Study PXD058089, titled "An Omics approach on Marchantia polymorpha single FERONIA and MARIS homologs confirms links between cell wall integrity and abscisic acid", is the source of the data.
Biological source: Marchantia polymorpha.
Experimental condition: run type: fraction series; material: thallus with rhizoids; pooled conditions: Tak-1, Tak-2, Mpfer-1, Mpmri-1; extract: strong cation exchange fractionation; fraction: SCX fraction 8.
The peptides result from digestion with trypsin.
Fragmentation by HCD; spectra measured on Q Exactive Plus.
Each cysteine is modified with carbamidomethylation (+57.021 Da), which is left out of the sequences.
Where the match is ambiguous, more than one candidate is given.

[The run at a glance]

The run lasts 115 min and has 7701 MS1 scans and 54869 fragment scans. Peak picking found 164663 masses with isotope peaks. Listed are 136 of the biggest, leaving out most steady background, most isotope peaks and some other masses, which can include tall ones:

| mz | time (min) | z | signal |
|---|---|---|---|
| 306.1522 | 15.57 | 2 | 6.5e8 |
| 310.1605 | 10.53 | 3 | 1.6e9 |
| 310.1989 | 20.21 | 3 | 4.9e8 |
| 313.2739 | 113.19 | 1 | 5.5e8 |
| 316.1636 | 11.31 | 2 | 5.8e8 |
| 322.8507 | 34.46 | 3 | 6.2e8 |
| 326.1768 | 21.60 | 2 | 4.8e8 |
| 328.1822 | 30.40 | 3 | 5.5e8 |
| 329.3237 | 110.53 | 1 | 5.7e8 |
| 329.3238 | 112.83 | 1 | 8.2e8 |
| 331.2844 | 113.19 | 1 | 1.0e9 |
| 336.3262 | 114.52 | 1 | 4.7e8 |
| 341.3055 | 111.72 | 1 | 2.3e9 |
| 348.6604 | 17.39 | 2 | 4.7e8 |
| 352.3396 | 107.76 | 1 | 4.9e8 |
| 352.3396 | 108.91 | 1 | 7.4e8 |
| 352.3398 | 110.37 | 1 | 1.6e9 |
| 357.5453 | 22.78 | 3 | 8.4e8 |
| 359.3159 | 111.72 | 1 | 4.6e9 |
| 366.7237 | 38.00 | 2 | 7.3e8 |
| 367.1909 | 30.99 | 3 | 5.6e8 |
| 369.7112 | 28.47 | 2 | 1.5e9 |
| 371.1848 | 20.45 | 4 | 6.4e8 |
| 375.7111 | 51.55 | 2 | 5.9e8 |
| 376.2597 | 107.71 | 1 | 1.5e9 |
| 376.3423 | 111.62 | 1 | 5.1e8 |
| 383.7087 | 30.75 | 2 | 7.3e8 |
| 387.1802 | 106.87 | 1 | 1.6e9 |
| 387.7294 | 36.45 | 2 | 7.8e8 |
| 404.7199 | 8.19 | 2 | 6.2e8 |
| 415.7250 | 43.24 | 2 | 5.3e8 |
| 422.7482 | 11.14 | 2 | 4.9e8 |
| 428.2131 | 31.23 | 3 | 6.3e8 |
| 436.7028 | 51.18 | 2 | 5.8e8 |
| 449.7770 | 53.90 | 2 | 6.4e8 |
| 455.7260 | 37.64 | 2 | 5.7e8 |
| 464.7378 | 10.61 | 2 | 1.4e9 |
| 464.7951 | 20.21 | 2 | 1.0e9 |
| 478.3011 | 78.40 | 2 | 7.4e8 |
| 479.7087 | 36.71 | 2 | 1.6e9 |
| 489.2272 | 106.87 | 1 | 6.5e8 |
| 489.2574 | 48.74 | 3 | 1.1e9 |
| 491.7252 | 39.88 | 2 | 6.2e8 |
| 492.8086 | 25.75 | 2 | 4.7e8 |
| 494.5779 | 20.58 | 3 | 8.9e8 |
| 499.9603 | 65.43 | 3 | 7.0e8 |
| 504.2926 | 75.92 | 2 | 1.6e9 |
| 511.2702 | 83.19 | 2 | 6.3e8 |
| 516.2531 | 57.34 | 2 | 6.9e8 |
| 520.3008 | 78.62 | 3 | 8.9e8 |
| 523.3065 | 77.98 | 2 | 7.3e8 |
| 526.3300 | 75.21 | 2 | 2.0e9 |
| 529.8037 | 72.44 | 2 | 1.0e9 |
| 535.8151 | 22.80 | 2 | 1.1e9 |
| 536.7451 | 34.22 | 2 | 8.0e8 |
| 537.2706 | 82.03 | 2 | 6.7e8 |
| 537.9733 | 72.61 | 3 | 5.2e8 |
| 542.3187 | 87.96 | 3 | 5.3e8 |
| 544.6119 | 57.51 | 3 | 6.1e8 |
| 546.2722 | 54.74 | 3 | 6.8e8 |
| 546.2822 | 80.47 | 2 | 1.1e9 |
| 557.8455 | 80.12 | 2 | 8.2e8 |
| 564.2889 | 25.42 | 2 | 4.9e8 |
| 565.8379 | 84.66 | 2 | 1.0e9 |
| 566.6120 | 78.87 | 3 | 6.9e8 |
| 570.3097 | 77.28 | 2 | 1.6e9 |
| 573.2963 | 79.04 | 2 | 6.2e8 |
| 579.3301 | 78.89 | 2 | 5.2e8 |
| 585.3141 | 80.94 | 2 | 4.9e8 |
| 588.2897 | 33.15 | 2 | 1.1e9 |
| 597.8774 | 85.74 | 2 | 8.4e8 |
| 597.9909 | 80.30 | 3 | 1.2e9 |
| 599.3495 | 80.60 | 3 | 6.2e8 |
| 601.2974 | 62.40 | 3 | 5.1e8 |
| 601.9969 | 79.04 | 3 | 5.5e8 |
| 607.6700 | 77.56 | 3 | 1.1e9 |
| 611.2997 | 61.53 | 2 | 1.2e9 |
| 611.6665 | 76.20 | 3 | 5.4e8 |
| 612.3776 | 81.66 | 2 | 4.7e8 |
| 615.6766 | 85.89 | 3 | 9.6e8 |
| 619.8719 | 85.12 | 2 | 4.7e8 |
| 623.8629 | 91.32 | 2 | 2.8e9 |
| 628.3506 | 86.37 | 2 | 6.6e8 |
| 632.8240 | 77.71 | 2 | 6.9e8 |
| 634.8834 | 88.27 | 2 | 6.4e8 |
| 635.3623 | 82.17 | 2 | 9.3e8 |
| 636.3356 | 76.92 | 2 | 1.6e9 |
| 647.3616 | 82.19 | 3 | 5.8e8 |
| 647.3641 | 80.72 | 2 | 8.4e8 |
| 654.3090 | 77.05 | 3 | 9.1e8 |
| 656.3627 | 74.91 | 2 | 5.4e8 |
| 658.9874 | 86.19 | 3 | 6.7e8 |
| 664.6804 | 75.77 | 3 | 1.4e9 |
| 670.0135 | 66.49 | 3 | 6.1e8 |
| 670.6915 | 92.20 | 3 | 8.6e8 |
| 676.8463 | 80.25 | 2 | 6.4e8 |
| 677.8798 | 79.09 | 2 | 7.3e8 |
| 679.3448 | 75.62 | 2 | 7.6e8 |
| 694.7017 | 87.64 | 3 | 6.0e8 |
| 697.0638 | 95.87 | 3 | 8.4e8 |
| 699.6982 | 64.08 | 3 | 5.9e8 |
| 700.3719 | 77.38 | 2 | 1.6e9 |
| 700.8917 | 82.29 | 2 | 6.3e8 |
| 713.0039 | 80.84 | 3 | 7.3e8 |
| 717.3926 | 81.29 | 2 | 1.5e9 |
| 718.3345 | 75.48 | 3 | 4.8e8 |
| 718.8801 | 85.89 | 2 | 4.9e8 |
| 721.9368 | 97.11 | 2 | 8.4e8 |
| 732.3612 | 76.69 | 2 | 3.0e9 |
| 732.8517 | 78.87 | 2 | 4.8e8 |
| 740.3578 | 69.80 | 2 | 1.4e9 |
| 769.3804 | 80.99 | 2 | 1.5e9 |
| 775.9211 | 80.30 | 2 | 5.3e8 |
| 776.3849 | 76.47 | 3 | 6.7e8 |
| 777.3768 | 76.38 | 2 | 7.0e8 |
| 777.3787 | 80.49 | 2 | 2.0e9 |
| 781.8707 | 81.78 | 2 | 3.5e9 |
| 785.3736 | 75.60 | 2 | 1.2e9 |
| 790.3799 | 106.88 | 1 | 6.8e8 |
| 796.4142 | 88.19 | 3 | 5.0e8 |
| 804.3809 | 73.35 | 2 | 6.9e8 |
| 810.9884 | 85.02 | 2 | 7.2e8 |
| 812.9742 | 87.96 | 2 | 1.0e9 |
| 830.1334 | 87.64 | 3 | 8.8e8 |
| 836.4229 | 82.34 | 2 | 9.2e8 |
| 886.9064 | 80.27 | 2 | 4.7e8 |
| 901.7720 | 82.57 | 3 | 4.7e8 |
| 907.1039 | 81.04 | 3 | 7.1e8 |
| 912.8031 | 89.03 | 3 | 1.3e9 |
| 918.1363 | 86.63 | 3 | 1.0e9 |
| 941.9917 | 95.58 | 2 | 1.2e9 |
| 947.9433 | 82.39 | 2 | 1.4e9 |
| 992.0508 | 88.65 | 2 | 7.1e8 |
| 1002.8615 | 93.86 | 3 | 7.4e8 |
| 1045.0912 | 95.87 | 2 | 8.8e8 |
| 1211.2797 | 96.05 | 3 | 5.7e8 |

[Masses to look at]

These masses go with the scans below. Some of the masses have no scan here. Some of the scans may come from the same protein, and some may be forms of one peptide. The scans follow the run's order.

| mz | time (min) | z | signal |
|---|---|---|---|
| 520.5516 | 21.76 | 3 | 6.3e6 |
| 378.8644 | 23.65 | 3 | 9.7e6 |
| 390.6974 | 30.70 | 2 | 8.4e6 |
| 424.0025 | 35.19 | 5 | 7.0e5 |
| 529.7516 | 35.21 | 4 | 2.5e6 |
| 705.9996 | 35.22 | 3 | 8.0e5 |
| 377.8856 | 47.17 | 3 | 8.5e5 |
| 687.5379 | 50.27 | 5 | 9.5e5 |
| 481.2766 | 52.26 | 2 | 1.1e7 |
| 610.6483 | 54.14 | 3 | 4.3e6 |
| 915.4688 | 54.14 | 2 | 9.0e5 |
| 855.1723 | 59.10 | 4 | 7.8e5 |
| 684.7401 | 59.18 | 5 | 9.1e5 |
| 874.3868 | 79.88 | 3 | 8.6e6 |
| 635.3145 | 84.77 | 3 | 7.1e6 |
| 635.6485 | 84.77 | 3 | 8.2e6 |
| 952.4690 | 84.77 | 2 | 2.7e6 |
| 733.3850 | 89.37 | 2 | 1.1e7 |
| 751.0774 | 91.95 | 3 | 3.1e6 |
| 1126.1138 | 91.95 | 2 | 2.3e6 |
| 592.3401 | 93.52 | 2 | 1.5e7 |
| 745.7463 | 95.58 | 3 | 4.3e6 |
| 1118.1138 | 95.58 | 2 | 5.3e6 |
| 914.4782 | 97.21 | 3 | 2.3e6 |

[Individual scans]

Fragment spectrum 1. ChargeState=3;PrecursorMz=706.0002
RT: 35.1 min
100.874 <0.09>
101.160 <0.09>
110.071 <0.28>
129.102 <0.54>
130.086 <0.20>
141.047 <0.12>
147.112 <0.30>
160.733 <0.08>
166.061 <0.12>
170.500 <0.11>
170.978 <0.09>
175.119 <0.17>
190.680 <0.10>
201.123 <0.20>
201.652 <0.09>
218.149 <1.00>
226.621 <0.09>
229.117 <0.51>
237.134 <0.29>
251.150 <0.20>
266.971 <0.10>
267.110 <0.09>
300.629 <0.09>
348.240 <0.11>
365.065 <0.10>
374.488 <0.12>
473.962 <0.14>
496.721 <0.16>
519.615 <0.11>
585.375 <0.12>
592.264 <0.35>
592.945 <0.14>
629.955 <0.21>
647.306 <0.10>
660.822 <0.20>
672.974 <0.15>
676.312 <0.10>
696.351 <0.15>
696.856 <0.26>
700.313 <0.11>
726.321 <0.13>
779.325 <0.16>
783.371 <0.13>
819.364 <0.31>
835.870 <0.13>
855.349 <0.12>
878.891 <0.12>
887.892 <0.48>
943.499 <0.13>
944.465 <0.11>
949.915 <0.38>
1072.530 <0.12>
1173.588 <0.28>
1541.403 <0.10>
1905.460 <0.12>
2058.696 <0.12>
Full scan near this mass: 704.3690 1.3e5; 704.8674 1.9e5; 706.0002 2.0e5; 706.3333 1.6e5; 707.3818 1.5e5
Hits:
#1 VEIHDSDSKLHEETYDAK, probability 0.90
Protein: NADPH--cytochrome P450 reductase (AXG93_3786s1130, A0A176VZK1)
Assigned peaks: 110.071 -> imm H | 129.102 -> y1-H2O | 130.086 -> y1-NH3 | 147.112 -> y1 | 201.123 -> a2 | 218.149 -> y2 | 229.117 -> b2 | 251.150 -> internal IH | 496.721 -> y8++ | 592.264 -> y15+++ | 629.955 -> y16+++ | 660.822 -> y11++ | 672.974 -> y17+++ | 700.313 -> prec-NH3+++ | 726.321 -> y6 | 819.364 -> y14++ | 878.891 -> y15-H2O++ | 887.892 -> y15++ | 949.915 -> b16++

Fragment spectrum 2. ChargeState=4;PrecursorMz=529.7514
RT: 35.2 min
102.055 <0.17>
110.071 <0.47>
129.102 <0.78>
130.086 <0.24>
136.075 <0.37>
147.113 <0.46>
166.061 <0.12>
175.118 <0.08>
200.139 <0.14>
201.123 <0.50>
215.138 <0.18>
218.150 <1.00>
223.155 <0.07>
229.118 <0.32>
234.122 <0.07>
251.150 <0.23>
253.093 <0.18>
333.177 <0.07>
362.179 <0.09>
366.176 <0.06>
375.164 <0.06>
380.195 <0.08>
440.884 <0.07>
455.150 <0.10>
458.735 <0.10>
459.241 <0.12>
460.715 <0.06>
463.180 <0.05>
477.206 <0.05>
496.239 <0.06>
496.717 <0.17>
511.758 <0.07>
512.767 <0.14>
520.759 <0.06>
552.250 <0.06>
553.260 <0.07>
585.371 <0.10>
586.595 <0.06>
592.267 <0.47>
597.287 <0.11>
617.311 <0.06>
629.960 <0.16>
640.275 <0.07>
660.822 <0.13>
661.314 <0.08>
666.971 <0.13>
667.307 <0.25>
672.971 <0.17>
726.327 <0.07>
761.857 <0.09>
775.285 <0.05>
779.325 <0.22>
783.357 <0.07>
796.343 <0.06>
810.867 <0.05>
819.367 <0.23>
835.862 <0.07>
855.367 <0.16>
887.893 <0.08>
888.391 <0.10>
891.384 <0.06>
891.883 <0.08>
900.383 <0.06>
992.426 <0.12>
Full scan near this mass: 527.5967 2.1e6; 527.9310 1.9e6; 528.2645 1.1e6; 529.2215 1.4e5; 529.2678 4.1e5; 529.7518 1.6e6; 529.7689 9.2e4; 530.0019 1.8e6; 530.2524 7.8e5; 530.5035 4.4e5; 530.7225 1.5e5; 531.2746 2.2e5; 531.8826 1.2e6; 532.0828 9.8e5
The same neutral mass as scan 1, in a different charge state and at about the same time. Recurring here: that scan's y6, y8++, y11++, y14++, y15++, y15+++, y16+++ and y17+++.
Hits:
#1 VEIHDSDSKLHEETYDAK, probability 0.99
Protein: NADPH--cytochrome P450 reductase (AXG93_3786s1130, A0A176VZK1)
Assigned peaks: 102.055 -> imm E | 110.071 -> imm H | 129.102 -> y1-H2O | 130.086 -> y1-NH3 | 136.075 -> imm Y | 147.113 -> y1 | 200.139 -> y2-H2O | 201.123 -> a2 | 218.150 -> y2 | 223.155 -> internal IH-CO | 229.118 -> b2 | 251.150 -> internal IH | 253.093 -> internal HD | 333.177 -> y3 | 362.179 -> internal EIH-H2O | 366.176 -> internal IHD | 380.195 -> internal EIH | 440.884 -> y11+++ | 455.150 -> internal HDSD | 496.239 -> y4 | 496.717 -> y8++ | 553.260 -> y9++ | 592.267 -> y15+++ | 597.287 -> y5 | 617.311 -> y10++ | 629.960 -> y16+++ | 660.822 -> y11++ | 672.971 -> y17+++ | 726.327 -> y6 | 761.857 -> y13++ | 796.343 -> b7 | 810.867 -> b14++ | 819.367 -> y14++ | 855.367 -> y7 | 887.893 -> y15++ | 888.391 -> y15++ isotope | 992.426 -> y8

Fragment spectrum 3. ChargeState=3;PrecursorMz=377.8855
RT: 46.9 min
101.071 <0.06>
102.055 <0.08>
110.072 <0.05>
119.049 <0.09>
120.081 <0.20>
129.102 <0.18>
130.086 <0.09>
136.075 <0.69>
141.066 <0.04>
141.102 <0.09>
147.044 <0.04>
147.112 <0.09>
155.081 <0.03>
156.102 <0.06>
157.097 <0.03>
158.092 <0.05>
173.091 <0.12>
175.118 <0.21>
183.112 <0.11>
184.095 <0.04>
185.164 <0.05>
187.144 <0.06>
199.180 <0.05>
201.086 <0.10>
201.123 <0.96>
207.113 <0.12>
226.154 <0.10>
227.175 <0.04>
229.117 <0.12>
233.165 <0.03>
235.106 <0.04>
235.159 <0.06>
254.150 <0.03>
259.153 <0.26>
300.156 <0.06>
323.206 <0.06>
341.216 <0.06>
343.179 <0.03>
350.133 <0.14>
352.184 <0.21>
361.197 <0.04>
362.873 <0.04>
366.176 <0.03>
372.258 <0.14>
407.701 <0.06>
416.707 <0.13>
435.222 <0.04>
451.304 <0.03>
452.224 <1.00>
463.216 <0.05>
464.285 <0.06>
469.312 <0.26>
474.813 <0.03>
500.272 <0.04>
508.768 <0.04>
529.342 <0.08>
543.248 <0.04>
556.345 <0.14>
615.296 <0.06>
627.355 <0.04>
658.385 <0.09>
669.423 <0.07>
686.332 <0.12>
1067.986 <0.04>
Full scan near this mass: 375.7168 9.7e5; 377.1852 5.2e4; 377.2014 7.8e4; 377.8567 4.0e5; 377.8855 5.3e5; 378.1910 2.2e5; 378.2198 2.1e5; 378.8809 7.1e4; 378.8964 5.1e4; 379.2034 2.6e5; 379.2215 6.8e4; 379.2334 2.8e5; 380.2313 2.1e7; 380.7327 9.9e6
Hits:
#1 YADLLSPPKK, probability 0.99
Protein: NADPH--cytochrome P450 reductase (AXG93_3786s1130, A0A176VZK1)
Assigned peaks: 129.102 -> y1-H2O | 130.086 -> y1-NH3 | 136.075 -> imm Y | 147.112 -> y1 | 207.113 -> a2 | 235.106 -> b2 | 235.159 -> y4++ | 300.156 -> internal ADL | 323.206 -> internal PPK | 350.133 -> b3 | 372.258 -> y3 | 435.222 -> a4 | 451.304 -> y4-H2O | 463.216 -> b4 | 469.312 -> y4 | 556.345 -> y5 | 669.423 -> y6

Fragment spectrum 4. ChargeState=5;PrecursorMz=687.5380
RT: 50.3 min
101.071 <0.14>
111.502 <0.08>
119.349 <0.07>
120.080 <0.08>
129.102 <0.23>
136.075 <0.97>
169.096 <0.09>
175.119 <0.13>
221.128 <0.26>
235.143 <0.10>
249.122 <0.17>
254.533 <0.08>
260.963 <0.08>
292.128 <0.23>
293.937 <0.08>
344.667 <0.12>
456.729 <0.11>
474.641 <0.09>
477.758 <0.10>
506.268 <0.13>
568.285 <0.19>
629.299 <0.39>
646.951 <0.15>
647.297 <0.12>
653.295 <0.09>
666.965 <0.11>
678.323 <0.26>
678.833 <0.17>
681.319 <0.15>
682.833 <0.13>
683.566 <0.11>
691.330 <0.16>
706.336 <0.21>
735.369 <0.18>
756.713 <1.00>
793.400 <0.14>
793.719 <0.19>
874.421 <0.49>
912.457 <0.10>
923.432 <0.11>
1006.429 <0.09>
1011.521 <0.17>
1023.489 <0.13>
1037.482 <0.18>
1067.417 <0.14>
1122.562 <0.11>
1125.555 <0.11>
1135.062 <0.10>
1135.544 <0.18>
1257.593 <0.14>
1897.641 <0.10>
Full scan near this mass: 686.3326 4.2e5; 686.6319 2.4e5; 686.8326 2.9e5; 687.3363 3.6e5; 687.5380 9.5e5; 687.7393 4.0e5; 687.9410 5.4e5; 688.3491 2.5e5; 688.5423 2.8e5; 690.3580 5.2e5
Hits:
#1 KSSQSSTPAYQPVTM(ox)RPVDVPEETDEGPQKK selected as M+1, probability 0.85
#2 another sequence or form, probability 0.15
Protein: NADPH--cytochrome P450 reductase (AXG93_3786s1130, A0A176VZK1)
Assigned peaks: 101.071 -> imm Q | 129.102 -> y1-H2O | 136.075 -> imm Y | 169.096 -> internal PA | 292.128 -> internal YQ | 344.667 -> b7-H2O++ | 629.299 -> y11++ | 678.833 -> y12++ | 691.330 -> y18+++ | 706.336 -> b7 | 756.713 -> y20+++ | 874.421 -> b9 | 912.457 -> y16++ | 923.432 -> b17-NH3++ | 1037.482 -> b10 | 1125.555 -> y20-H2O++ | 1257.593 -> y11

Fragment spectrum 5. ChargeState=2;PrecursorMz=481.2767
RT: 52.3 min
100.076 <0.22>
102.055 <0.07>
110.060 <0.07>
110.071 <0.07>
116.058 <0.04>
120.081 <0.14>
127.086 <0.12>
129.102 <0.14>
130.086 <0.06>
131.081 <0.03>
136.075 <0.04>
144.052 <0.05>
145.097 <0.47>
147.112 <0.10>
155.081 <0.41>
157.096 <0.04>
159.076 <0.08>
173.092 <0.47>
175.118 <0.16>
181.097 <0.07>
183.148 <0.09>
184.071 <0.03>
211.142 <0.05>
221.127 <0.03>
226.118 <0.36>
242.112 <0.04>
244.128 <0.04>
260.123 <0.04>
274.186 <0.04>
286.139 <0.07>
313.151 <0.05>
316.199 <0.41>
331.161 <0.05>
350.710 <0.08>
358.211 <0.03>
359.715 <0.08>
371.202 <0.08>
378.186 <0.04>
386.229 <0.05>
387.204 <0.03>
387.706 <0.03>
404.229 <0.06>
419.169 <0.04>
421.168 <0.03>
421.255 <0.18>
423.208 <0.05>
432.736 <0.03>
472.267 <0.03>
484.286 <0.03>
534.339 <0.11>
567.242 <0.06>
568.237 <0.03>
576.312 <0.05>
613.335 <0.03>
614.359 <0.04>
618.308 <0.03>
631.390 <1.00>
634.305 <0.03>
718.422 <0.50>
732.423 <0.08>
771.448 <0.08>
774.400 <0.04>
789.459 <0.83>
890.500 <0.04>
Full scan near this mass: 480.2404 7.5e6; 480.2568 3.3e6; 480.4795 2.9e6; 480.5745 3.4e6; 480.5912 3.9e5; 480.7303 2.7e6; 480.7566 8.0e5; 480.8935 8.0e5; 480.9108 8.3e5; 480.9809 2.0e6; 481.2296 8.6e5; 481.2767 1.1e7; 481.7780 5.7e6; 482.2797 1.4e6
Hits:
#1 ATASPIFVR, probability 0.99
Protein: NADPH--cytochrome P450 reductase (AXG93_3786s1130, A0A176VZK1)
Assigned peaks: 120.081 -> imm F | 131.081 -> internal AS-CO | 145.097 -> a2 | 155.081 -> b2-H2O | 159.076 -> internal AS | 173.092 -> b2 | 175.118 -> y1 | 183.148 -> internal PI-CO | 211.142 -> internal PI | 226.118 -> b3-H2O | 242.112 -> internal TAS-H2O | 244.128 -> b3 | 260.123 -> internal TAS | 274.186 -> y2 | 313.151 -> b4-H2O | 316.199 -> y5++ | 331.161 -> b4 | 350.710 -> y6-H2O++ | 358.211 -> internal PIF | 359.715 -> y6++ | 386.229 -> y7-H2O++ | 404.229 -> y3-NH3 | 421.255 -> y3 | 472.267 -> prec-H2O++ | 534.339 -> y4 | 614.359 -> y5-NH3 | 631.390 -> y5 | 718.422 -> y6 | 771.448 -> y7-H2O | 789.459 -> y7 | 890.500 -> y8

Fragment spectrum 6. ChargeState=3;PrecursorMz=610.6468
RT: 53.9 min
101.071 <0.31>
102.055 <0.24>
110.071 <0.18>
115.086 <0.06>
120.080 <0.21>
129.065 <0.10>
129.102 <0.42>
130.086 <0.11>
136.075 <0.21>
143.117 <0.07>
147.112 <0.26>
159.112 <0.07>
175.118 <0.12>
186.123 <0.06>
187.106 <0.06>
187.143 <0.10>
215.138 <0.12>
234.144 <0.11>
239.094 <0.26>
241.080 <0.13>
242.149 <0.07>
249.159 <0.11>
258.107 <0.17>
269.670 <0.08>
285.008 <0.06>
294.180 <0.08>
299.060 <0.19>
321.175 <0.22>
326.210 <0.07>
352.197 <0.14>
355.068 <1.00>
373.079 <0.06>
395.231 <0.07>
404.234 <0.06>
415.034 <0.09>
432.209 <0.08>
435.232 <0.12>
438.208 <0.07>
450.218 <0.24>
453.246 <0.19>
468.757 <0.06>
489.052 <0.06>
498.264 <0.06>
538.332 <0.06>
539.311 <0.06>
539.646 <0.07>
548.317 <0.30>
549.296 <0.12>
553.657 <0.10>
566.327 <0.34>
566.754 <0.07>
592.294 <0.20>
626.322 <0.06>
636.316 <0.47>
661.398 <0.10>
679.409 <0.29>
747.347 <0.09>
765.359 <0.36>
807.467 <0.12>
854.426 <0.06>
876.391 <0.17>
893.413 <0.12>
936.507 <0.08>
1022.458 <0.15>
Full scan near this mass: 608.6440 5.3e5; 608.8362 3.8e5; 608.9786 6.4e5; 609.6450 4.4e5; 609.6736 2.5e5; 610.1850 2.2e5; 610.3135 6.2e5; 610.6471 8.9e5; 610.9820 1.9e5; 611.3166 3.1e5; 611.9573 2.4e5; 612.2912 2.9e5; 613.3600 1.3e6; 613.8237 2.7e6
Hits:
#1 TLHTIIQEQESVESSK selected as M+1, probability 0.99
Protein: NADPH--cytochrome P450 reductase (AXG93_3786s1130, A0A176VZK1)
Assigned peaks: 101.071 -> imm Q | 102.055 -> imm E | 110.071 -> imm H | 129.102 -> y1-H2O | 130.086 -> y1-NH3 | 147.112 -> y1 | 159.112 -> internal SV-CO | 187.106 -> internal SV | 187.143 -> a2 | 215.138 -> b2 | 234.144 -> y2 | 242.149 -> internal IQ | 258.107 -> internal QE | 321.175 -> y3 | 352.197 -> b3 | 395.231 -> b7-H2O++ | 404.234 -> b7++ | 432.209 -> y4-H2O | 435.232 -> b4-H2O | 438.208 -> y8-H2O++ | 450.218 -> y4 | 453.246 -> b4 | 468.757 -> b8++ | 538.332 -> a5 | 548.317 -> b5-H2O | 566.327 -> b5 | 566.754 -> y10-H2O++ | 636.316 -> y6 | 661.398 -> b6-H2O | 679.409 -> b6 | 747.347 -> y7-H2O | 765.359 -> y7 | 807.467 -> b7 | 876.391 -> y8-NH3 | 893.413 -> y8 | 936.507 -> b8 | 1022.458 -> y9

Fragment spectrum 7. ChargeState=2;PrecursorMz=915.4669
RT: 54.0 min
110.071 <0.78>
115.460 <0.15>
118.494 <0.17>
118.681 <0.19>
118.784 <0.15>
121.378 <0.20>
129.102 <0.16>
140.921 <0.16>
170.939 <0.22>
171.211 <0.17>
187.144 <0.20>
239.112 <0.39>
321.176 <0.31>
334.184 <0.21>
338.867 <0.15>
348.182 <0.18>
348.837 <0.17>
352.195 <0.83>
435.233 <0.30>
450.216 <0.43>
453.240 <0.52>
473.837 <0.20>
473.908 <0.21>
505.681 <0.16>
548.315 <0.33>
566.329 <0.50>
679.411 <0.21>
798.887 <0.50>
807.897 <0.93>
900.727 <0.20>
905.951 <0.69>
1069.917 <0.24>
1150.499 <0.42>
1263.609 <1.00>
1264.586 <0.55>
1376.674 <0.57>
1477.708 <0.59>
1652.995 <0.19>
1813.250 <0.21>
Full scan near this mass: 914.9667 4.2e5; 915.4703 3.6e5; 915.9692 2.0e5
Hits:
#1 TLHTIIQEQESVESSK selected as M+1, probability 0.90
Protein: NADPH--cytochrome P450 reductase (AXG93_3786s1130, A0A176VZK1)
Assigned peaks: 110.071 -> imm H | 129.102 -> y1-H2O | 187.144 -> a2 | 239.112 -> internal HT | 321.176 -> y3 | 334.184 -> b3-H2O | 352.195 -> b3 | 435.233 -> b4-H2O | 450.216 -> y4 | 453.240 -> b4 | 548.315 -> b5-H2O | 566.329 -> b5 | 679.411 -> b6 | 798.887 -> y14-H2O++ | 807.897 -> y14++ | 905.951 -> prec-H2O++ | 1150.499 -> y10 | 1263.609 -> y11 | 1376.674 -> y12 | 1477.708 -> y13

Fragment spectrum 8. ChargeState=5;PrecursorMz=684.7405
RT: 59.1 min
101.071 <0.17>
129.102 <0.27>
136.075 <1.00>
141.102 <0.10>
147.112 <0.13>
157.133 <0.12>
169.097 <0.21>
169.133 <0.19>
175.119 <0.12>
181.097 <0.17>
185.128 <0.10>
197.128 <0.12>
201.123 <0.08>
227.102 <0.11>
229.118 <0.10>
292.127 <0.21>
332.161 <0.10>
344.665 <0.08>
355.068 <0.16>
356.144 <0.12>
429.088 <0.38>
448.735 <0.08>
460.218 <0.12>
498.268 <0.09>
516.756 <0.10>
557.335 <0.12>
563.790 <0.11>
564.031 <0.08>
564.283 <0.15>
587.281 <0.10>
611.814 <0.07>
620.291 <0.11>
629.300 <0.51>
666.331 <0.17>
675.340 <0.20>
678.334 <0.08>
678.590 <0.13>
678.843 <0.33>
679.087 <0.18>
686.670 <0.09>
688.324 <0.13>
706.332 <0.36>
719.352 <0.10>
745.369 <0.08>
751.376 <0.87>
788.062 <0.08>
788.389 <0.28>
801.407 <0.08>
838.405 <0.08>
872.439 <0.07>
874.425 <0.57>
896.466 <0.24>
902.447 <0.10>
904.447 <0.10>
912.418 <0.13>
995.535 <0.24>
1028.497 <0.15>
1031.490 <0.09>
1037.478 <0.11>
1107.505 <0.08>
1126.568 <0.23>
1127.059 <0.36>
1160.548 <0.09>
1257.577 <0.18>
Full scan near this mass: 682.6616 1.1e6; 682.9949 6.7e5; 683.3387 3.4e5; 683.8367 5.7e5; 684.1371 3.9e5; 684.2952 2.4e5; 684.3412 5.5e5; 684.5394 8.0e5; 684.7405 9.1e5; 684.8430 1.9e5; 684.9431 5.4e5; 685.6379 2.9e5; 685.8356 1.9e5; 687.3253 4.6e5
Hits:
#1 KSSQSSTPAYQPVTMRPVDVPEETDEGPQKK selected as M+3, probability 0.90
Protein: NADPH--cytochrome P450 reductase (AXG93_3786s1130, A0A176VZK1)
Assigned peaks: 101.071 -> imm Q | 129.102 -> y1-H2O | 136.075 -> imm Y | 141.102 -> internal PA-CO | 147.112 -> y1 | 169.097 -> internal PA | 169.133 -> internal PV-CO | 197.128 -> internal PV | 201.123 -> internal VT | 227.102 -> internal PE | 292.127 -> internal YQ | 332.161 -> internal PAY | 344.665 -> b7-H2O++ | 356.144 -> internal PEE | 460.218 -> internal PAYQ | 557.335 -> y5 | 587.281 -> b6-H2O | 620.291 -> y11-H2O++ | 629.300 -> y11++ | 678.334 -> a7 | 678.843 -> y12++ | 688.324 -> b7-H2O | 706.332 -> b7 | 751.376 -> y20+++ | 788.389 -> b15-H2O++ | 801.407 -> y7 | 874.425 -> b9 | 902.447 -> y8 | 904.447 -> y24+++ | 1028.497 -> y18++ | 1031.490 -> y9 | 1037.478 -> b10 | 1126.568 -> y20++ | 1160.548 -> y10 | 1257.577 -> y11

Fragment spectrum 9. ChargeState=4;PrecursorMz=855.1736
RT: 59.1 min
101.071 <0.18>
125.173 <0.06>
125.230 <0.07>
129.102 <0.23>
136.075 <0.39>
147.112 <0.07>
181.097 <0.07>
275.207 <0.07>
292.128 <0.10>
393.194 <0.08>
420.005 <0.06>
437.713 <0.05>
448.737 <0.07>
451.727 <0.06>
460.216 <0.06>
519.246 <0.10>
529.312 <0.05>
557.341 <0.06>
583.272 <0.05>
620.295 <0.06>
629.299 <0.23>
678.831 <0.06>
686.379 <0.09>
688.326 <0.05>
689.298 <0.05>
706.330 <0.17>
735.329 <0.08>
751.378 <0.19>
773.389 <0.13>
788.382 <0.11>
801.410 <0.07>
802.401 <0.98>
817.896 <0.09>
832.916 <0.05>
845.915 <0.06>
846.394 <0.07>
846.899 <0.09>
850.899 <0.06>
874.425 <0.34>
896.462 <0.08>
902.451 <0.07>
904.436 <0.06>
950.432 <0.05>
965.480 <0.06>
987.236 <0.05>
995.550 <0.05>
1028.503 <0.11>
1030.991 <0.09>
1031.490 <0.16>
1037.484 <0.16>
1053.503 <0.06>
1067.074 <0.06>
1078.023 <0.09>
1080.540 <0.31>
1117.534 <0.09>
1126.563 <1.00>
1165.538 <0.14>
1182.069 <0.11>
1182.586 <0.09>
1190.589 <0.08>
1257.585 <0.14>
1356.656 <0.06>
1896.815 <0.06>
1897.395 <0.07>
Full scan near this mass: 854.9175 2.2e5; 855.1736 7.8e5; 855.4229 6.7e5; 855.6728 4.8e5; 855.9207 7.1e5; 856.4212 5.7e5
Hits:
#1 KSSQSSTPAYQPVTMRPVDVPEETDEGPQKK selected as M+1, probability 0.99
Protein: NADPH--cytochrome P450 reductase (AXG93_3786s1130, A0A176VZK1)
Assigned peaks: 101.071 -> imm Q | 129.102 -> y1-H2O | 136.075 -> imm Y | 147.112 -> y1 | 275.207 -> y2 | 292.128 -> internal YQ | 393.194 -> b8-H2O++ | 437.713 -> b9++ | 451.727 -> y8++ | 460.216 -> internal PAYQ | 519.246 -> b10++ | 557.341 -> y5 | 583.272 -> b11++ | 620.295 -> y11-H2O++ | 629.299 -> y11++ | 678.831 -> y12++ | 686.379 -> y6 | 688.326 -> b7-H2O | 689.298 -> b7-NH3 | 706.330 -> b7 | 751.378 -> y20+++ | 788.382 -> b15-H2O++ | 801.410 -> y7 | 874.425 -> b9 | 902.451 -> y8 | 904.436 -> y24+++ | 1028.503 -> y18++ | 1030.991 -> b19++ | 1031.490 -> y9 | 1037.484 -> b10 | 1078.023 -> y19++ | 1080.540 -> b20++ | 1117.534 -> y20-H2O++ | 1126.563 -> y20++ | 1165.538 -> b11 | 1182.069 -> y21-NH3++ | 1190.589 -> y21++ | 1257.585 -> y11 | 1356.656 -> y12

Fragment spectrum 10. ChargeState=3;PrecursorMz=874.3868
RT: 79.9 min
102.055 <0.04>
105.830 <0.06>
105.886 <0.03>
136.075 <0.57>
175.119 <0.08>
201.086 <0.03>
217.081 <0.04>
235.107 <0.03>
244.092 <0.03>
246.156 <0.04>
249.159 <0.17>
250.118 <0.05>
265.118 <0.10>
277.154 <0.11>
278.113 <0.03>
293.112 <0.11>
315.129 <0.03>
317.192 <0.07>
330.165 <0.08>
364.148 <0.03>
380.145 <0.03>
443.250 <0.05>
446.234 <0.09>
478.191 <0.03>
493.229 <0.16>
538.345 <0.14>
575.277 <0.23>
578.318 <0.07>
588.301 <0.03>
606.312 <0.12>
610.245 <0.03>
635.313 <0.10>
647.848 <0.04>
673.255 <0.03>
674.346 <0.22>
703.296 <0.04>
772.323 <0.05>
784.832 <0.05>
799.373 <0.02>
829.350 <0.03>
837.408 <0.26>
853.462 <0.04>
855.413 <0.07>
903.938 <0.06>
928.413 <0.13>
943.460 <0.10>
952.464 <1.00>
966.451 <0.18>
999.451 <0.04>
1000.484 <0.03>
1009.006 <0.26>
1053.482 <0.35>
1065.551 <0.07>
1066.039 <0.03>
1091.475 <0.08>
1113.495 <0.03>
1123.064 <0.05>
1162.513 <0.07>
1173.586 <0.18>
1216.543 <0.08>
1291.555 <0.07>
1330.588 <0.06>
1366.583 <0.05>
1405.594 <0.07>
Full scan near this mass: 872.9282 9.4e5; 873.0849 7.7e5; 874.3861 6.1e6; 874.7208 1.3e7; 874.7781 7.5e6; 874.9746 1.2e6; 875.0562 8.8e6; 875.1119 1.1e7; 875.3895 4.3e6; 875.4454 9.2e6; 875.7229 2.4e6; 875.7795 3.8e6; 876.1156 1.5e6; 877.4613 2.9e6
Hits:
#1 YEAGDHVGVYAENYSEYVEEAAR, probability 0.99
Protein: NADPH--cytochrome P450 reductase (AXG93_3786s1130, A0A176VZK1)
Assigned peaks: 102.055 -> imm E | 136.075 -> imm Y | 175.119 -> y1 | 201.086 -> internal EA | 217.081 -> internal SE | 235.107 -> internal YA | 244.092 -> internal EN | 246.156 -> y2 | 250.118 -> internal NY-CO | 265.118 -> a2 | 278.113 -> internal NY | 293.112 -> b2 | 315.129 -> internal AEN | 317.192 -> y3 | 364.148 -> b3 | 380.145 -> internal YSE | 446.234 -> y4 | 478.191 -> internal YAEN | 575.277 -> y5 | 673.255 -> b6 | 674.346 -> y6 | 703.296 -> b13++ | 772.323 -> b7 | 784.832 -> b14++ | 829.350 -> b8 | 837.408 -> y7 | 928.413 -> b9 | 966.451 -> y8 | 1053.482 -> y9 | 1091.475 -> b10 | 1162.513 -> b11 | 1216.543 -> y10 | 1291.555 -> b12 | 1330.588 -> y11 | 1405.594 -> b13

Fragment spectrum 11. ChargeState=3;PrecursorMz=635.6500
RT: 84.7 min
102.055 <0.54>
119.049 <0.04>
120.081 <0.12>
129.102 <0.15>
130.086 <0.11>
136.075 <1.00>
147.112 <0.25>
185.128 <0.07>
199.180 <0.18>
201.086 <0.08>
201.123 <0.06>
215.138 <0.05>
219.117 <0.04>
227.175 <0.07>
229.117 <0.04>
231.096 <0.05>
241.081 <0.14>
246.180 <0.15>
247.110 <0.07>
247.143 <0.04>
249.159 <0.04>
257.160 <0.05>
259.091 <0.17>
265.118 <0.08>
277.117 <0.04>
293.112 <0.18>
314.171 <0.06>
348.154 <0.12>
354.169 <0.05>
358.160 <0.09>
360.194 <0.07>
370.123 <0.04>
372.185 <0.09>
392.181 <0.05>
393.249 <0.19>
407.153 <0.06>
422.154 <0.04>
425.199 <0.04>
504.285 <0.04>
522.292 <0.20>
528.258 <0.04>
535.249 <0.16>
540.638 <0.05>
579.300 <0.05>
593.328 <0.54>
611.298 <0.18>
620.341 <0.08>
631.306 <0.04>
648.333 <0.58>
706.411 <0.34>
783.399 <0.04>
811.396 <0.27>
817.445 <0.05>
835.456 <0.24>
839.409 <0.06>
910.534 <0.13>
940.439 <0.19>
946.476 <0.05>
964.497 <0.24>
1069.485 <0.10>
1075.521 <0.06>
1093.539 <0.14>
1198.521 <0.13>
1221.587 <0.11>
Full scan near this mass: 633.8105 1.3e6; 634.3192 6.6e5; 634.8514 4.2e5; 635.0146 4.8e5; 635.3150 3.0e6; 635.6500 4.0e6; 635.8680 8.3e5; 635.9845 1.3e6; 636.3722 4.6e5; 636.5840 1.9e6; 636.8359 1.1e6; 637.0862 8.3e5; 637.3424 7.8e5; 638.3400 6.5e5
Hits:
#1 KQDYIYEEELAEFVK selected as M+1, probability 0.99
Protein: NADPH--cytochrome P450 reductase (AXG93_3786s1130, A0A176VZK1)
Assigned peaks: 102.055 -> imm E | 120.081 -> b2-H2O++ | 129.102 -> y1-H2O | 130.086 -> y1-NH3 | 136.075 -> imm Y | 147.112 -> y1 | 185.128 -> internal LA | 201.086 -> internal AE | 231.096 -> internal EE-CO | 241.081 -> internal EE-H2O | 246.180 -> y2 | 247.143 -> internal FV | 257.160 -> b2 | 259.091 -> internal EE | 265.118 -> internal YE-CO | 277.117 -> internal EF | 293.112 -> internal YE | 314.171 -> internal ELA | 348.154 -> internal AEF | 372.185 -> b3 | 392.181 -> internal DYI | 393.249 -> y3 | 407.153 -> internal QDY | 422.154 -> internal YEE | 504.285 -> y4-H2O | 522.292 -> y4 | 535.249 -> b4 | 593.328 -> y5 | 620.341 -> a5 | 631.306 -> b5-NH3 | 648.333 -> b5 | 706.411 -> y6 | 783.399 -> a6 | 811.396 -> b6 | 817.445 -> y7-H2O | 835.456 -> y7 | 940.439 -> b7 | 946.476 -> y8-H2O | 964.497 -> y8 | 1069.485 -> b8 | 1075.521 -> y9-H2O | 1093.539 -> y9 | 1198.521 -> b9

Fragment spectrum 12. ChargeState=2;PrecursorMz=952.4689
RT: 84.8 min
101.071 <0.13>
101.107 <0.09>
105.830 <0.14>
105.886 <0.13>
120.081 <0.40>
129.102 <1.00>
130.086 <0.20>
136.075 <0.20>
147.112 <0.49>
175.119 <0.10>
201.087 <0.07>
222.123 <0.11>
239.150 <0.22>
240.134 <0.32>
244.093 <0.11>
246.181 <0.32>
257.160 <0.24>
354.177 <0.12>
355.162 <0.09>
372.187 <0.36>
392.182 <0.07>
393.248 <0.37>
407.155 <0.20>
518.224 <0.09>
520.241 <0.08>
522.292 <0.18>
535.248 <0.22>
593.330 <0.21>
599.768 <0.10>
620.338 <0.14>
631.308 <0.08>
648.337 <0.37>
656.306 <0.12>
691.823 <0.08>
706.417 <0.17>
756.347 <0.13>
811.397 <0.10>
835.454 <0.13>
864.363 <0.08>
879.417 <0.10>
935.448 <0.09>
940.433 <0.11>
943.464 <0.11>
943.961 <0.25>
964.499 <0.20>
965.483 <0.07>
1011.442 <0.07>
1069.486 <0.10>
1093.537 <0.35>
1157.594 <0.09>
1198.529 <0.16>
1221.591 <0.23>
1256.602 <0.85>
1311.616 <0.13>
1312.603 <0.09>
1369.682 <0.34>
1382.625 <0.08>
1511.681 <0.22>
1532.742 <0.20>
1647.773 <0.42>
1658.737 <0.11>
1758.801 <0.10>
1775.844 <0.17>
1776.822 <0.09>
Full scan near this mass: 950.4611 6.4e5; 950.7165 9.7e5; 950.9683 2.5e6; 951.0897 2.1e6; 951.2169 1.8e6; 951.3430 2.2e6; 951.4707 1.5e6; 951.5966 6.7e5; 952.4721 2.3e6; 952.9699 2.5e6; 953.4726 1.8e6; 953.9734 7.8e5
Hits:
#1 KQDYIYEEELAEFVK, probability 0.99
Protein: NADPH--cytochrome P450 reductase (AXG93_3786s1130, A0A176VZK1)
Assigned peaks: 101.071 -> imm Q | 101.107 -> a1 | 120.081 -> imm F | 129.102 -> y1-H2O | 130.086 -> y1-NH3 | 136.075 -> imm Y | 147.112 -> y1 | 201.087 -> internal AE | 239.150 -> b2-H2O | 240.134 -> b2-NH3 | 244.093 -> internal QD | 246.181 -> y2 | 257.160 -> b2 | 354.177 -> b3-H2O | 355.162 -> b3-NH3 | 372.187 -> b3 | 392.182 -> internal DYI | 393.248 -> y3 | 407.155 -> internal QDY | 518.224 -> b4-NH3 | 520.241 -> internal QDYI | 522.292 -> y4 | 535.248 -> b4 | 593.330 -> y5 | 599.768 -> b9++ | 620.338 -> a5 | 631.308 -> b5-NH3 | 648.337 -> b5 | 656.306 -> b10++ | 691.823 -> b11++ | 706.417 -> y6 | 756.347 -> b12++ | 811.397 -> b6 | 835.454 -> y7 | 879.417 -> b14++ | 940.433 -> b7 | 943.464 -> prec-H2O++ | 943.961 -> prec-NH3++ | 964.499 -> y8 | 1069.486 -> b8 | 1093.537 -> y9 | 1198.529 -> b9 | 1256.602 -> y10 | 1311.616 -> b10 | 1369.682 -> y11 | 1382.625 -> b11 | 1511.681 -> b12 | 1532.742 -> y12 | 1647.773 -> y13 | 1658.737 -> b13 | 1758.801 -> y14-NH3 | 1775.844 -> y14

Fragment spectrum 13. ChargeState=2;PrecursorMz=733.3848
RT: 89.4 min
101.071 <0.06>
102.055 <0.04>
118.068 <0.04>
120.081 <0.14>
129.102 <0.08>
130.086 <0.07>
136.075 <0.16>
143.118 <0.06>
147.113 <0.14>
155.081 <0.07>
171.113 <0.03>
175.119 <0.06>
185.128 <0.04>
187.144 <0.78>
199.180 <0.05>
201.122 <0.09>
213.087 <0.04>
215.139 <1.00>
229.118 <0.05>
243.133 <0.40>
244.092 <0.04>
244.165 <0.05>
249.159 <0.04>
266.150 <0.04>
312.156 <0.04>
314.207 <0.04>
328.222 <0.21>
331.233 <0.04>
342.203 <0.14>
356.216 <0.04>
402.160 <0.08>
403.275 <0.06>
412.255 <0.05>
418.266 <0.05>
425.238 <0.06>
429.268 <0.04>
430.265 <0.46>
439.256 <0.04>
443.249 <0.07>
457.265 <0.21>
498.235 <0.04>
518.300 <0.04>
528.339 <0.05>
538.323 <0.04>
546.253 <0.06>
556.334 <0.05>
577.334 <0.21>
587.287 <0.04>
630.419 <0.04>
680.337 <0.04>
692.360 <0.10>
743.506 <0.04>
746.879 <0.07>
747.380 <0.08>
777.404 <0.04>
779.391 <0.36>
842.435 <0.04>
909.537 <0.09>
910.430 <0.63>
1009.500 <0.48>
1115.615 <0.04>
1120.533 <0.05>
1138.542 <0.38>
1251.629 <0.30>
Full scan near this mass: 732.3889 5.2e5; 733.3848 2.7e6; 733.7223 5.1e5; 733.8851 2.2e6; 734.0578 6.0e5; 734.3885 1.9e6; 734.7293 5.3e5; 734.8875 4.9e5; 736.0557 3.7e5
Hits:
#1 TLLEVMSDFPSVK, probability 0.99
Protein: NADPH--cytochrome P450 reductase (AXG93_3786s1130, A0A176VZK1)
Assigned peaks: 102.055 -> imm E | 120.081 -> imm F | 129.102 -> y1-H2O | 130.086 -> y1-NH3 | 147.113 -> y1 | 187.144 -> a2 | 201.122 -> internal EV-CO | 215.139 -> b2 | 229.118 -> internal EV | 243.133 -> internal LE | 328.222 -> b3 | 342.203 -> internal LEV | 356.216 -> internal LLE | 412.255 -> y4-H2O | 429.268 -> a4 | 430.265 -> y4 | 439.256 -> b4-H2O | 457.265 -> b4 | 528.339 -> a5 | 538.323 -> b5-H2O | 556.334 -> b5 | 577.334 -> y5 | 692.360 -> y6 | 779.391 -> y7 | 910.430 -> y8 | 1009.500 -> y9 | 1120.533 -> y10-H2O | 1138.542 -> y10 | 1251.629 -> y11

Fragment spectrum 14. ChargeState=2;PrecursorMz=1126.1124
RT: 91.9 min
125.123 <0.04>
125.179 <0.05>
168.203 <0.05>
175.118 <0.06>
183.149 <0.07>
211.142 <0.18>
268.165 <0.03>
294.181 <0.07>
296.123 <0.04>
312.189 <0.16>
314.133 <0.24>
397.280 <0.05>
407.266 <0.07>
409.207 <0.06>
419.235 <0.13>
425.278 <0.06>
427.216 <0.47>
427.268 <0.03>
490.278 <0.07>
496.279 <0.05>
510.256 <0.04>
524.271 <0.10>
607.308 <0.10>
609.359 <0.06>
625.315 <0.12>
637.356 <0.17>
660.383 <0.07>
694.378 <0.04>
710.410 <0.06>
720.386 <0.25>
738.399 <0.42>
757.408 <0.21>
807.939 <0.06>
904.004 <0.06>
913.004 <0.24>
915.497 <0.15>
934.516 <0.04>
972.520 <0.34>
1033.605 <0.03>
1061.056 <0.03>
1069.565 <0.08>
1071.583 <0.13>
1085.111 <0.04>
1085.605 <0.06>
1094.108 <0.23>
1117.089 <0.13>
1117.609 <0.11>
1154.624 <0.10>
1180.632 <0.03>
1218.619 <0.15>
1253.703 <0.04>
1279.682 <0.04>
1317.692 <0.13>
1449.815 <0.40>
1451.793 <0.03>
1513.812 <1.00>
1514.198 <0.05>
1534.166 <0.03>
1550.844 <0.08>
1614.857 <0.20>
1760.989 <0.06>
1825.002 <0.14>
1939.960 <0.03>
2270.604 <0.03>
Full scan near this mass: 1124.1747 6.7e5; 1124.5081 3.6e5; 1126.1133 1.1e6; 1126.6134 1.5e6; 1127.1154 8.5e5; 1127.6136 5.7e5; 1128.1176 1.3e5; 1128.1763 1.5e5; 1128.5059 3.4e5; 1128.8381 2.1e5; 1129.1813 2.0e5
Hits:
#1 LPTDPLTPVVM(ox)VGPGTGLAPFR, probability 0.99
Protein: NADPH--cytochrome P450 reductase (AXG93_3786s1130, A0A176VZK1)
Assigned peaks: 175.118 -> y1 | 183.149 -> a2 | 211.142 -> b2 | 294.181 -> b3-H2O | 296.123 -> internal PTD-H2O | 312.189 -> b3 | 314.133 -> internal PTD | 409.207 -> b4-H2O | 419.235 -> y3 | 427.216 -> b4 | 490.278 -> y4 | 524.271 -> b5 | 609.359 -> a6 | 625.315 -> internal PTDPLT | 637.356 -> b6 | 660.383 -> y6 | 720.386 -> b7-H2O | 738.399 -> b7 | 757.408 -> y15++ | 807.939 -> y16++ | 904.004 -> y18-H2O++ | 913.004 -> y18++ | 915.497 -> y9 | 934.516 -> b9 | 972.520 -> y10 | 1033.605 -> b10 | 1061.056 -> y21-NH3++ | 1069.565 -> y21++ | 1071.583 -> y11 | 1094.108 -> prec-CH4SO++ | 1117.089 -> prec-H2O++ | 1117.609 -> prec-NH3++ | 1154.624 -> y12-CH4SO | 1180.632 -> b11 | 1218.619 -> y12 | 1279.682 -> b12 | 1317.692 -> y13 | 1449.815 -> y15-CH4SO | 1513.812 -> y15 | 1614.857 -> y16 | 1760.989 -> y18-CH4SO | 1825.002 -> y18

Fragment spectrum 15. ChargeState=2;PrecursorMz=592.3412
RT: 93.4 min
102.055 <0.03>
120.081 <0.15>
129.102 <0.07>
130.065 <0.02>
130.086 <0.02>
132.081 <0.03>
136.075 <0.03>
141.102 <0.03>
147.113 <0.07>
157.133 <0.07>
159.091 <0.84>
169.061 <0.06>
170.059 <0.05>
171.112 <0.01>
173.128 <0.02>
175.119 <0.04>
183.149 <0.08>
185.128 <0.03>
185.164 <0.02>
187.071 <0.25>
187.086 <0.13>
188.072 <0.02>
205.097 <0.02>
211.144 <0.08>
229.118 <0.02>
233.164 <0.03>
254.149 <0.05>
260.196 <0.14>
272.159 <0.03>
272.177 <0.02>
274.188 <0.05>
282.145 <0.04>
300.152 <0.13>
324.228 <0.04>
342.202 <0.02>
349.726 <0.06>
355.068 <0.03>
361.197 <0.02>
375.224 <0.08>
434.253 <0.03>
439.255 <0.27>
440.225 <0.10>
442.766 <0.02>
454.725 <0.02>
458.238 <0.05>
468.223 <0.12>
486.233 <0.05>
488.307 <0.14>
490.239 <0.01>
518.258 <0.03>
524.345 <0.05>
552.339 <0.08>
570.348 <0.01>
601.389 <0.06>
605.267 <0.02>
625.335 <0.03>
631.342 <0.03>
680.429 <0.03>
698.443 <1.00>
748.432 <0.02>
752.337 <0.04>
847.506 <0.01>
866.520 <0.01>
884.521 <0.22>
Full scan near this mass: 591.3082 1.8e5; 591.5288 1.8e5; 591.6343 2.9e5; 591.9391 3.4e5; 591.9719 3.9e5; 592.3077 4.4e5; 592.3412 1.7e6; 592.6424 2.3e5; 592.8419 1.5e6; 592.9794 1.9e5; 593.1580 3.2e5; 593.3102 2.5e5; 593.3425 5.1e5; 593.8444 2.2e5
Hits:
#1 EGLWPILDLK, probability 0.99
Protein: NADPH--cytochrome P450 reductase (AXG93_3786s1130, A0A176VZK1)
Assigned peaks: 102.055 -> a1 | 129.102 -> y1-H2O | 130.086 -> y1-NH3 | 147.113 -> y1 | 159.091 -> imm W | 169.061 -> b2-H2O | 171.112 -> internal GL | 183.149 -> internal PI-CO | 187.071 -> b2 | 211.144 -> internal PI | 229.118 -> internal LD | 260.196 -> y2 | 272.159 -> a3 | 282.145 -> b3-H2O | 300.152 -> b3 | 324.228 -> internal PIL | 342.202 -> internal ILD | 349.726 -> y6++ | 375.224 -> y3 | 434.253 -> y7-NH3++ | 439.255 -> internal PILD | 442.766 -> y7++ | 458.238 -> a4 | 468.223 -> b4-H2O | 486.233 -> b4 | 488.307 -> y4 | 552.339 -> internal PILDL | 601.389 -> y5 | 680.429 -> y6-H2O | 698.443 -> y6 | 866.520 -> y7-H2O | 884.521 -> y7

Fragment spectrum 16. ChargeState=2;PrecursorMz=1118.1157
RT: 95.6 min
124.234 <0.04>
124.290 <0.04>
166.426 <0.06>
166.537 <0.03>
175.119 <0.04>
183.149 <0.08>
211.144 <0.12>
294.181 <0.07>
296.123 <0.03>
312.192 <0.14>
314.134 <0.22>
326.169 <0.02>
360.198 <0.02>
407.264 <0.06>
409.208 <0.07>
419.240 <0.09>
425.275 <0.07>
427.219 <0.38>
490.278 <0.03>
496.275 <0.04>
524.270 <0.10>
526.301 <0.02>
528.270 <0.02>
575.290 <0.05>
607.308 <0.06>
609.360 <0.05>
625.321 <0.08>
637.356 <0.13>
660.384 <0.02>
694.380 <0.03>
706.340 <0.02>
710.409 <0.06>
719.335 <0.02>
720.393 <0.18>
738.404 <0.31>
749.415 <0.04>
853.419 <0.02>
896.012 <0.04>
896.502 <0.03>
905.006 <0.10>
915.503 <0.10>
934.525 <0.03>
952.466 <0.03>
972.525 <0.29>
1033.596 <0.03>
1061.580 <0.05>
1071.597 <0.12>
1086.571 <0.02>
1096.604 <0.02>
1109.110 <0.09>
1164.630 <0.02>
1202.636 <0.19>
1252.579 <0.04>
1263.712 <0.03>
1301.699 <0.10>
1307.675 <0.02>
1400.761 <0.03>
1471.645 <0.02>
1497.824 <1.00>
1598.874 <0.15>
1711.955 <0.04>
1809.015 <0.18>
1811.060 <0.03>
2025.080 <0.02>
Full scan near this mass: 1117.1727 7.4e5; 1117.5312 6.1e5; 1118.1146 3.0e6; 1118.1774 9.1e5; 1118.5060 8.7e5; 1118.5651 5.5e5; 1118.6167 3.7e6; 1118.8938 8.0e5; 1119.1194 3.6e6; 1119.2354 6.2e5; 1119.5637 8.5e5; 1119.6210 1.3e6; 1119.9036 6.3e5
Compared with scan 14, the neutral mass is about 15.99 Da lighter. The peaks in common include scan 14's b10, y1, y3, y4, y6, y9, y10 and y11. Shifted by that mass: scan 14's b11 to 1164.630, b12 to 1263.712, y12 to 1202.636, y13 to 1301.699, y15 to 1497.824.
Hits:
#1 LPTDPLTPVVMVGPGTGLAPFR, probability 0.99
Protein: NADPH--cytochrome P450 reductase (AXG93_3786s1130, A0A176VZK1)
Assigned peaks: 175.119 -> y1 | 183.149 -> a2 | 211.144 -> b2 | 294.181 -> b3-H2O | 296.123 -> internal PTD-H2O | 312.192 -> b3 | 314.134 -> internal PTD | 326.169 -> internal DPL | 409.208 -> b4-H2O | 419.240 -> y3 | 427.219 -> b4 | 490.278 -> y4 | 496.275 -> a5 | 524.270 -> b5 | 609.360 -> a6 | 625.321 -> internal PTDPLT | 637.356 -> b6 | 660.384 -> y6 | 710.409 -> a7 | 720.393 -> b7-H2O | 738.404 -> b7 | 749.415 -> y15++ | 896.012 -> y18-H2O++ | 896.502 -> y18-NH3++ | 905.006 -> y18++ | 915.503 -> y9 | 934.525 -> b9 | 972.525 -> y10 | 1033.596 -> b10 | 1061.580 -> y21++ | 1071.597 -> y11 | 1109.110 -> prec-H2O++ | 1164.630 -> b11 | 1202.636 -> y12 | 1263.712 -> b12 | 1301.699 -> y13 | 1400.761 -> y14 | 1497.824 -> y15 | 1598.874 -> y16 | 1711.955 -> y17 | 1809.015 -> y18 | 2025.080 -> y20

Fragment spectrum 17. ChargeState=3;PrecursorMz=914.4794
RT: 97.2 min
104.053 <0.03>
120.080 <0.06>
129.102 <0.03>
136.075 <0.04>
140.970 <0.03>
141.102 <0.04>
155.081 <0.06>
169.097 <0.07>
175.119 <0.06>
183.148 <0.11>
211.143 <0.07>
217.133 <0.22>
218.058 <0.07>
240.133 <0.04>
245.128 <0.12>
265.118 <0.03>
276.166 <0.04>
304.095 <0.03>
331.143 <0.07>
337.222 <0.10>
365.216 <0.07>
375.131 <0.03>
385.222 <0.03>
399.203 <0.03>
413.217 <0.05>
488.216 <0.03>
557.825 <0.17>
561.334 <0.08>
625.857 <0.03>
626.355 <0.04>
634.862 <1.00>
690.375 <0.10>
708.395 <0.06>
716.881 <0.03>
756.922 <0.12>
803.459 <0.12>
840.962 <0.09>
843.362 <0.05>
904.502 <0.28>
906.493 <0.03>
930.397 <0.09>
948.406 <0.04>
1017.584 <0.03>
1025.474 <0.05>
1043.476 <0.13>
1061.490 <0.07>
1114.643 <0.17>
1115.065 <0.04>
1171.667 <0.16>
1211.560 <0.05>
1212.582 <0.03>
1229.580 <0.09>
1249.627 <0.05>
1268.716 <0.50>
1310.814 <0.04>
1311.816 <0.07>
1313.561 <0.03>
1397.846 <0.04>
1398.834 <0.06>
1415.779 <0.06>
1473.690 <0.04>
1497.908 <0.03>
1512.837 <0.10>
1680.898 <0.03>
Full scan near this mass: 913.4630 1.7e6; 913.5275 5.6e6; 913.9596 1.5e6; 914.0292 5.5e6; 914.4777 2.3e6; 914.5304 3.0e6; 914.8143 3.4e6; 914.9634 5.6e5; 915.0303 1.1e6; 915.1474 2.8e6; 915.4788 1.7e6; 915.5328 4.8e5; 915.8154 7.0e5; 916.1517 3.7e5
Hits:
#1 MGDALTGGSASLPAPFPGPITLETALTR, probability 0.99
Protein: NADPH--cytochrome P450 reductase (AXG93_3786s1130, A0A176VZK1)
Assigned peaks: 104.053 -> imm M | 120.080 -> imm F | 141.102 -> internal PA-CO | 155.081 -> internal PG | 169.097 -> internal PA | 175.119 -> y1 | 183.148 -> internal LP-CO | 211.143 -> internal LP | 217.133 -> internal PF-CO | 245.128 -> internal PF | 276.166 -> y2 | 304.095 -> b3 | 365.216 -> internal PGPI | 375.131 -> b4 | 399.203 -> internal PFPG | 413.217 -> internal PAPF | 488.216 -> b5 | 557.825 -> y10++ | 561.334 -> y5 | 625.857 -> y12-H2O++ | 626.355 -> y12-H2O++ isotope | 634.862 -> y12++ | 690.375 -> y6 | 708.395 -> y13++ | 756.922 -> y14++ | 803.459 -> y7 | 840.962 -> y16++ | 843.362 -> b10-H2O | 904.502 -> y8 | 930.397 -> b11-H2O | 948.406 -> b11 | 1017.584 -> y9 | 1043.476 -> b12-H2O | 1061.490 -> b12 | 1114.643 -> y10 | 1171.667 -> y11 | 1211.560 -> b14-H2O | 1229.580 -> b14 | 1268.716 -> y12 | 1415.779 -> y13 | 1473.690 -> b16 | 1512.837 -> y14

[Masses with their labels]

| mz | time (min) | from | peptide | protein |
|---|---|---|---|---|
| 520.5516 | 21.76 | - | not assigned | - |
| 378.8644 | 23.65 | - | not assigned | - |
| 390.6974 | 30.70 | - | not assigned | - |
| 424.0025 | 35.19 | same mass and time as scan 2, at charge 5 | VEIHDSDSKLHEETYDAK | NADPH--cytochrome P450 reductase (A0A176VZK1) |
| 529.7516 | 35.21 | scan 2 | VEIHDSDSKLHEETYDAK | NADPH--cytochrome P450 reductase (A0A176VZK1) |
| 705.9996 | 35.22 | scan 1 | VEIHDSDSKLHEETYDAK | NADPH--cytochrome P450 reductase (A0A176VZK1) |
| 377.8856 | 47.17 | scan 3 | YADLLSPPKK | NADPH--cytochrome P450 reductase (A0A176VZK1) |
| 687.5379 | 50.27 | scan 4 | KSSQSSTPAYQPVTM(ox)RPVDVPEETDEGPQKK selected as M+1 | NADPH--cytochrome P450 reductase (A0A176VZK1) |
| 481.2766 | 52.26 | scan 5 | ATASPIFVR | NADPH--cytochrome P450 reductase (A0A176VZK1) |
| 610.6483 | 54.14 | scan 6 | TLHTIIQEQESVESSK selected as M+1 | NADPH--cytochrome P450 reductase (A0A176VZK1) |
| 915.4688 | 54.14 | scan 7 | TLHTIIQEQESVESSK selected as M+1 | NADPH--cytochrome P450 reductase (A0A176VZK1) |
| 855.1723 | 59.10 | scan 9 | KSSQSSTPAYQPVTMRPVDVPEETDEGPQKK selected as M+1 | NADPH--cytochrome P450 reductase (A0A176VZK1) |
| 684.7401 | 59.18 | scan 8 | KSSQSSTPAYQPVTMRPVDVPEETDEGPQKK selected as M+3 | NADPH--cytochrome P450 reductase (A0A176VZK1) |
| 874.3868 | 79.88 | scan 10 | YEAGDHVGVYAENYSEYVEEAAR | NADPH--cytochrome P450 reductase (A0A176VZK1) |
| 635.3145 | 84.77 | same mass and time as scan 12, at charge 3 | KQDYIYEEELAEFVK | NADPH--cytochrome P450 reductase (A0A176VZK1) |
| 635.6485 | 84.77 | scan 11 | KQDYIYEEELAEFVK selected as M+1 | NADPH--cytochrome P450 reductase (A0A176VZK1) |
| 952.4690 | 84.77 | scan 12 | KQDYIYEEELAEFVK | NADPH--cytochrome P450 reductase (A0A176VZK1) |
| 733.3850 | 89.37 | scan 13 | TLLEVMSDFPSVK | NADPH--cytochrome P450 reductase (A0A176VZK1) |
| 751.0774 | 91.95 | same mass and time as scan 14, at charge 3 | LPTDPLTPVVM(ox)VGPGTGLAPFR | NADPH--cytochrome P450 reductase (A0A176VZK1) |
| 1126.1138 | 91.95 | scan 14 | LPTDPLTPVVM(ox)VGPGTGLAPFR | NADPH--cytochrome P450 reductase (A0A176VZK1) |
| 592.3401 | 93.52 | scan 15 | EGLWPILDLK | NADPH--cytochrome P450 reductase (A0A176VZK1) |
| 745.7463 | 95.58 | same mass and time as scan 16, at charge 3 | LPTDPLTPVVMVGPGTGLAPFR | NADPH--cytochrome P450 reductase (A0A176VZK1) |
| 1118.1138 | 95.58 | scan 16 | LPTDPLTPVVMVGPGTGLAPFR | NADPH--cytochrome P450 reductase (A0A176VZK1) |
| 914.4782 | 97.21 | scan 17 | MGDALTGGSASLPAPFPGPITLETALTR | NADPH--cytochrome P450 reductase (A0A176VZK1) |

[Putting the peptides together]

- Scans 1, 2, 3, 4, 5, 6, 7, 8, 9, 10, 11, 12, 13, 14, 15, 16 and 17: 11 peptides of NADPH--cytochrome P450 reductase (AXG93_3786s1130, A0A176VZK1). These scans cover residues 131-161, 315-324, 347-364, 410-432, 450-487, 528-540, 610-618, 624-645, 674-688 and 746-761 of its 780 residues.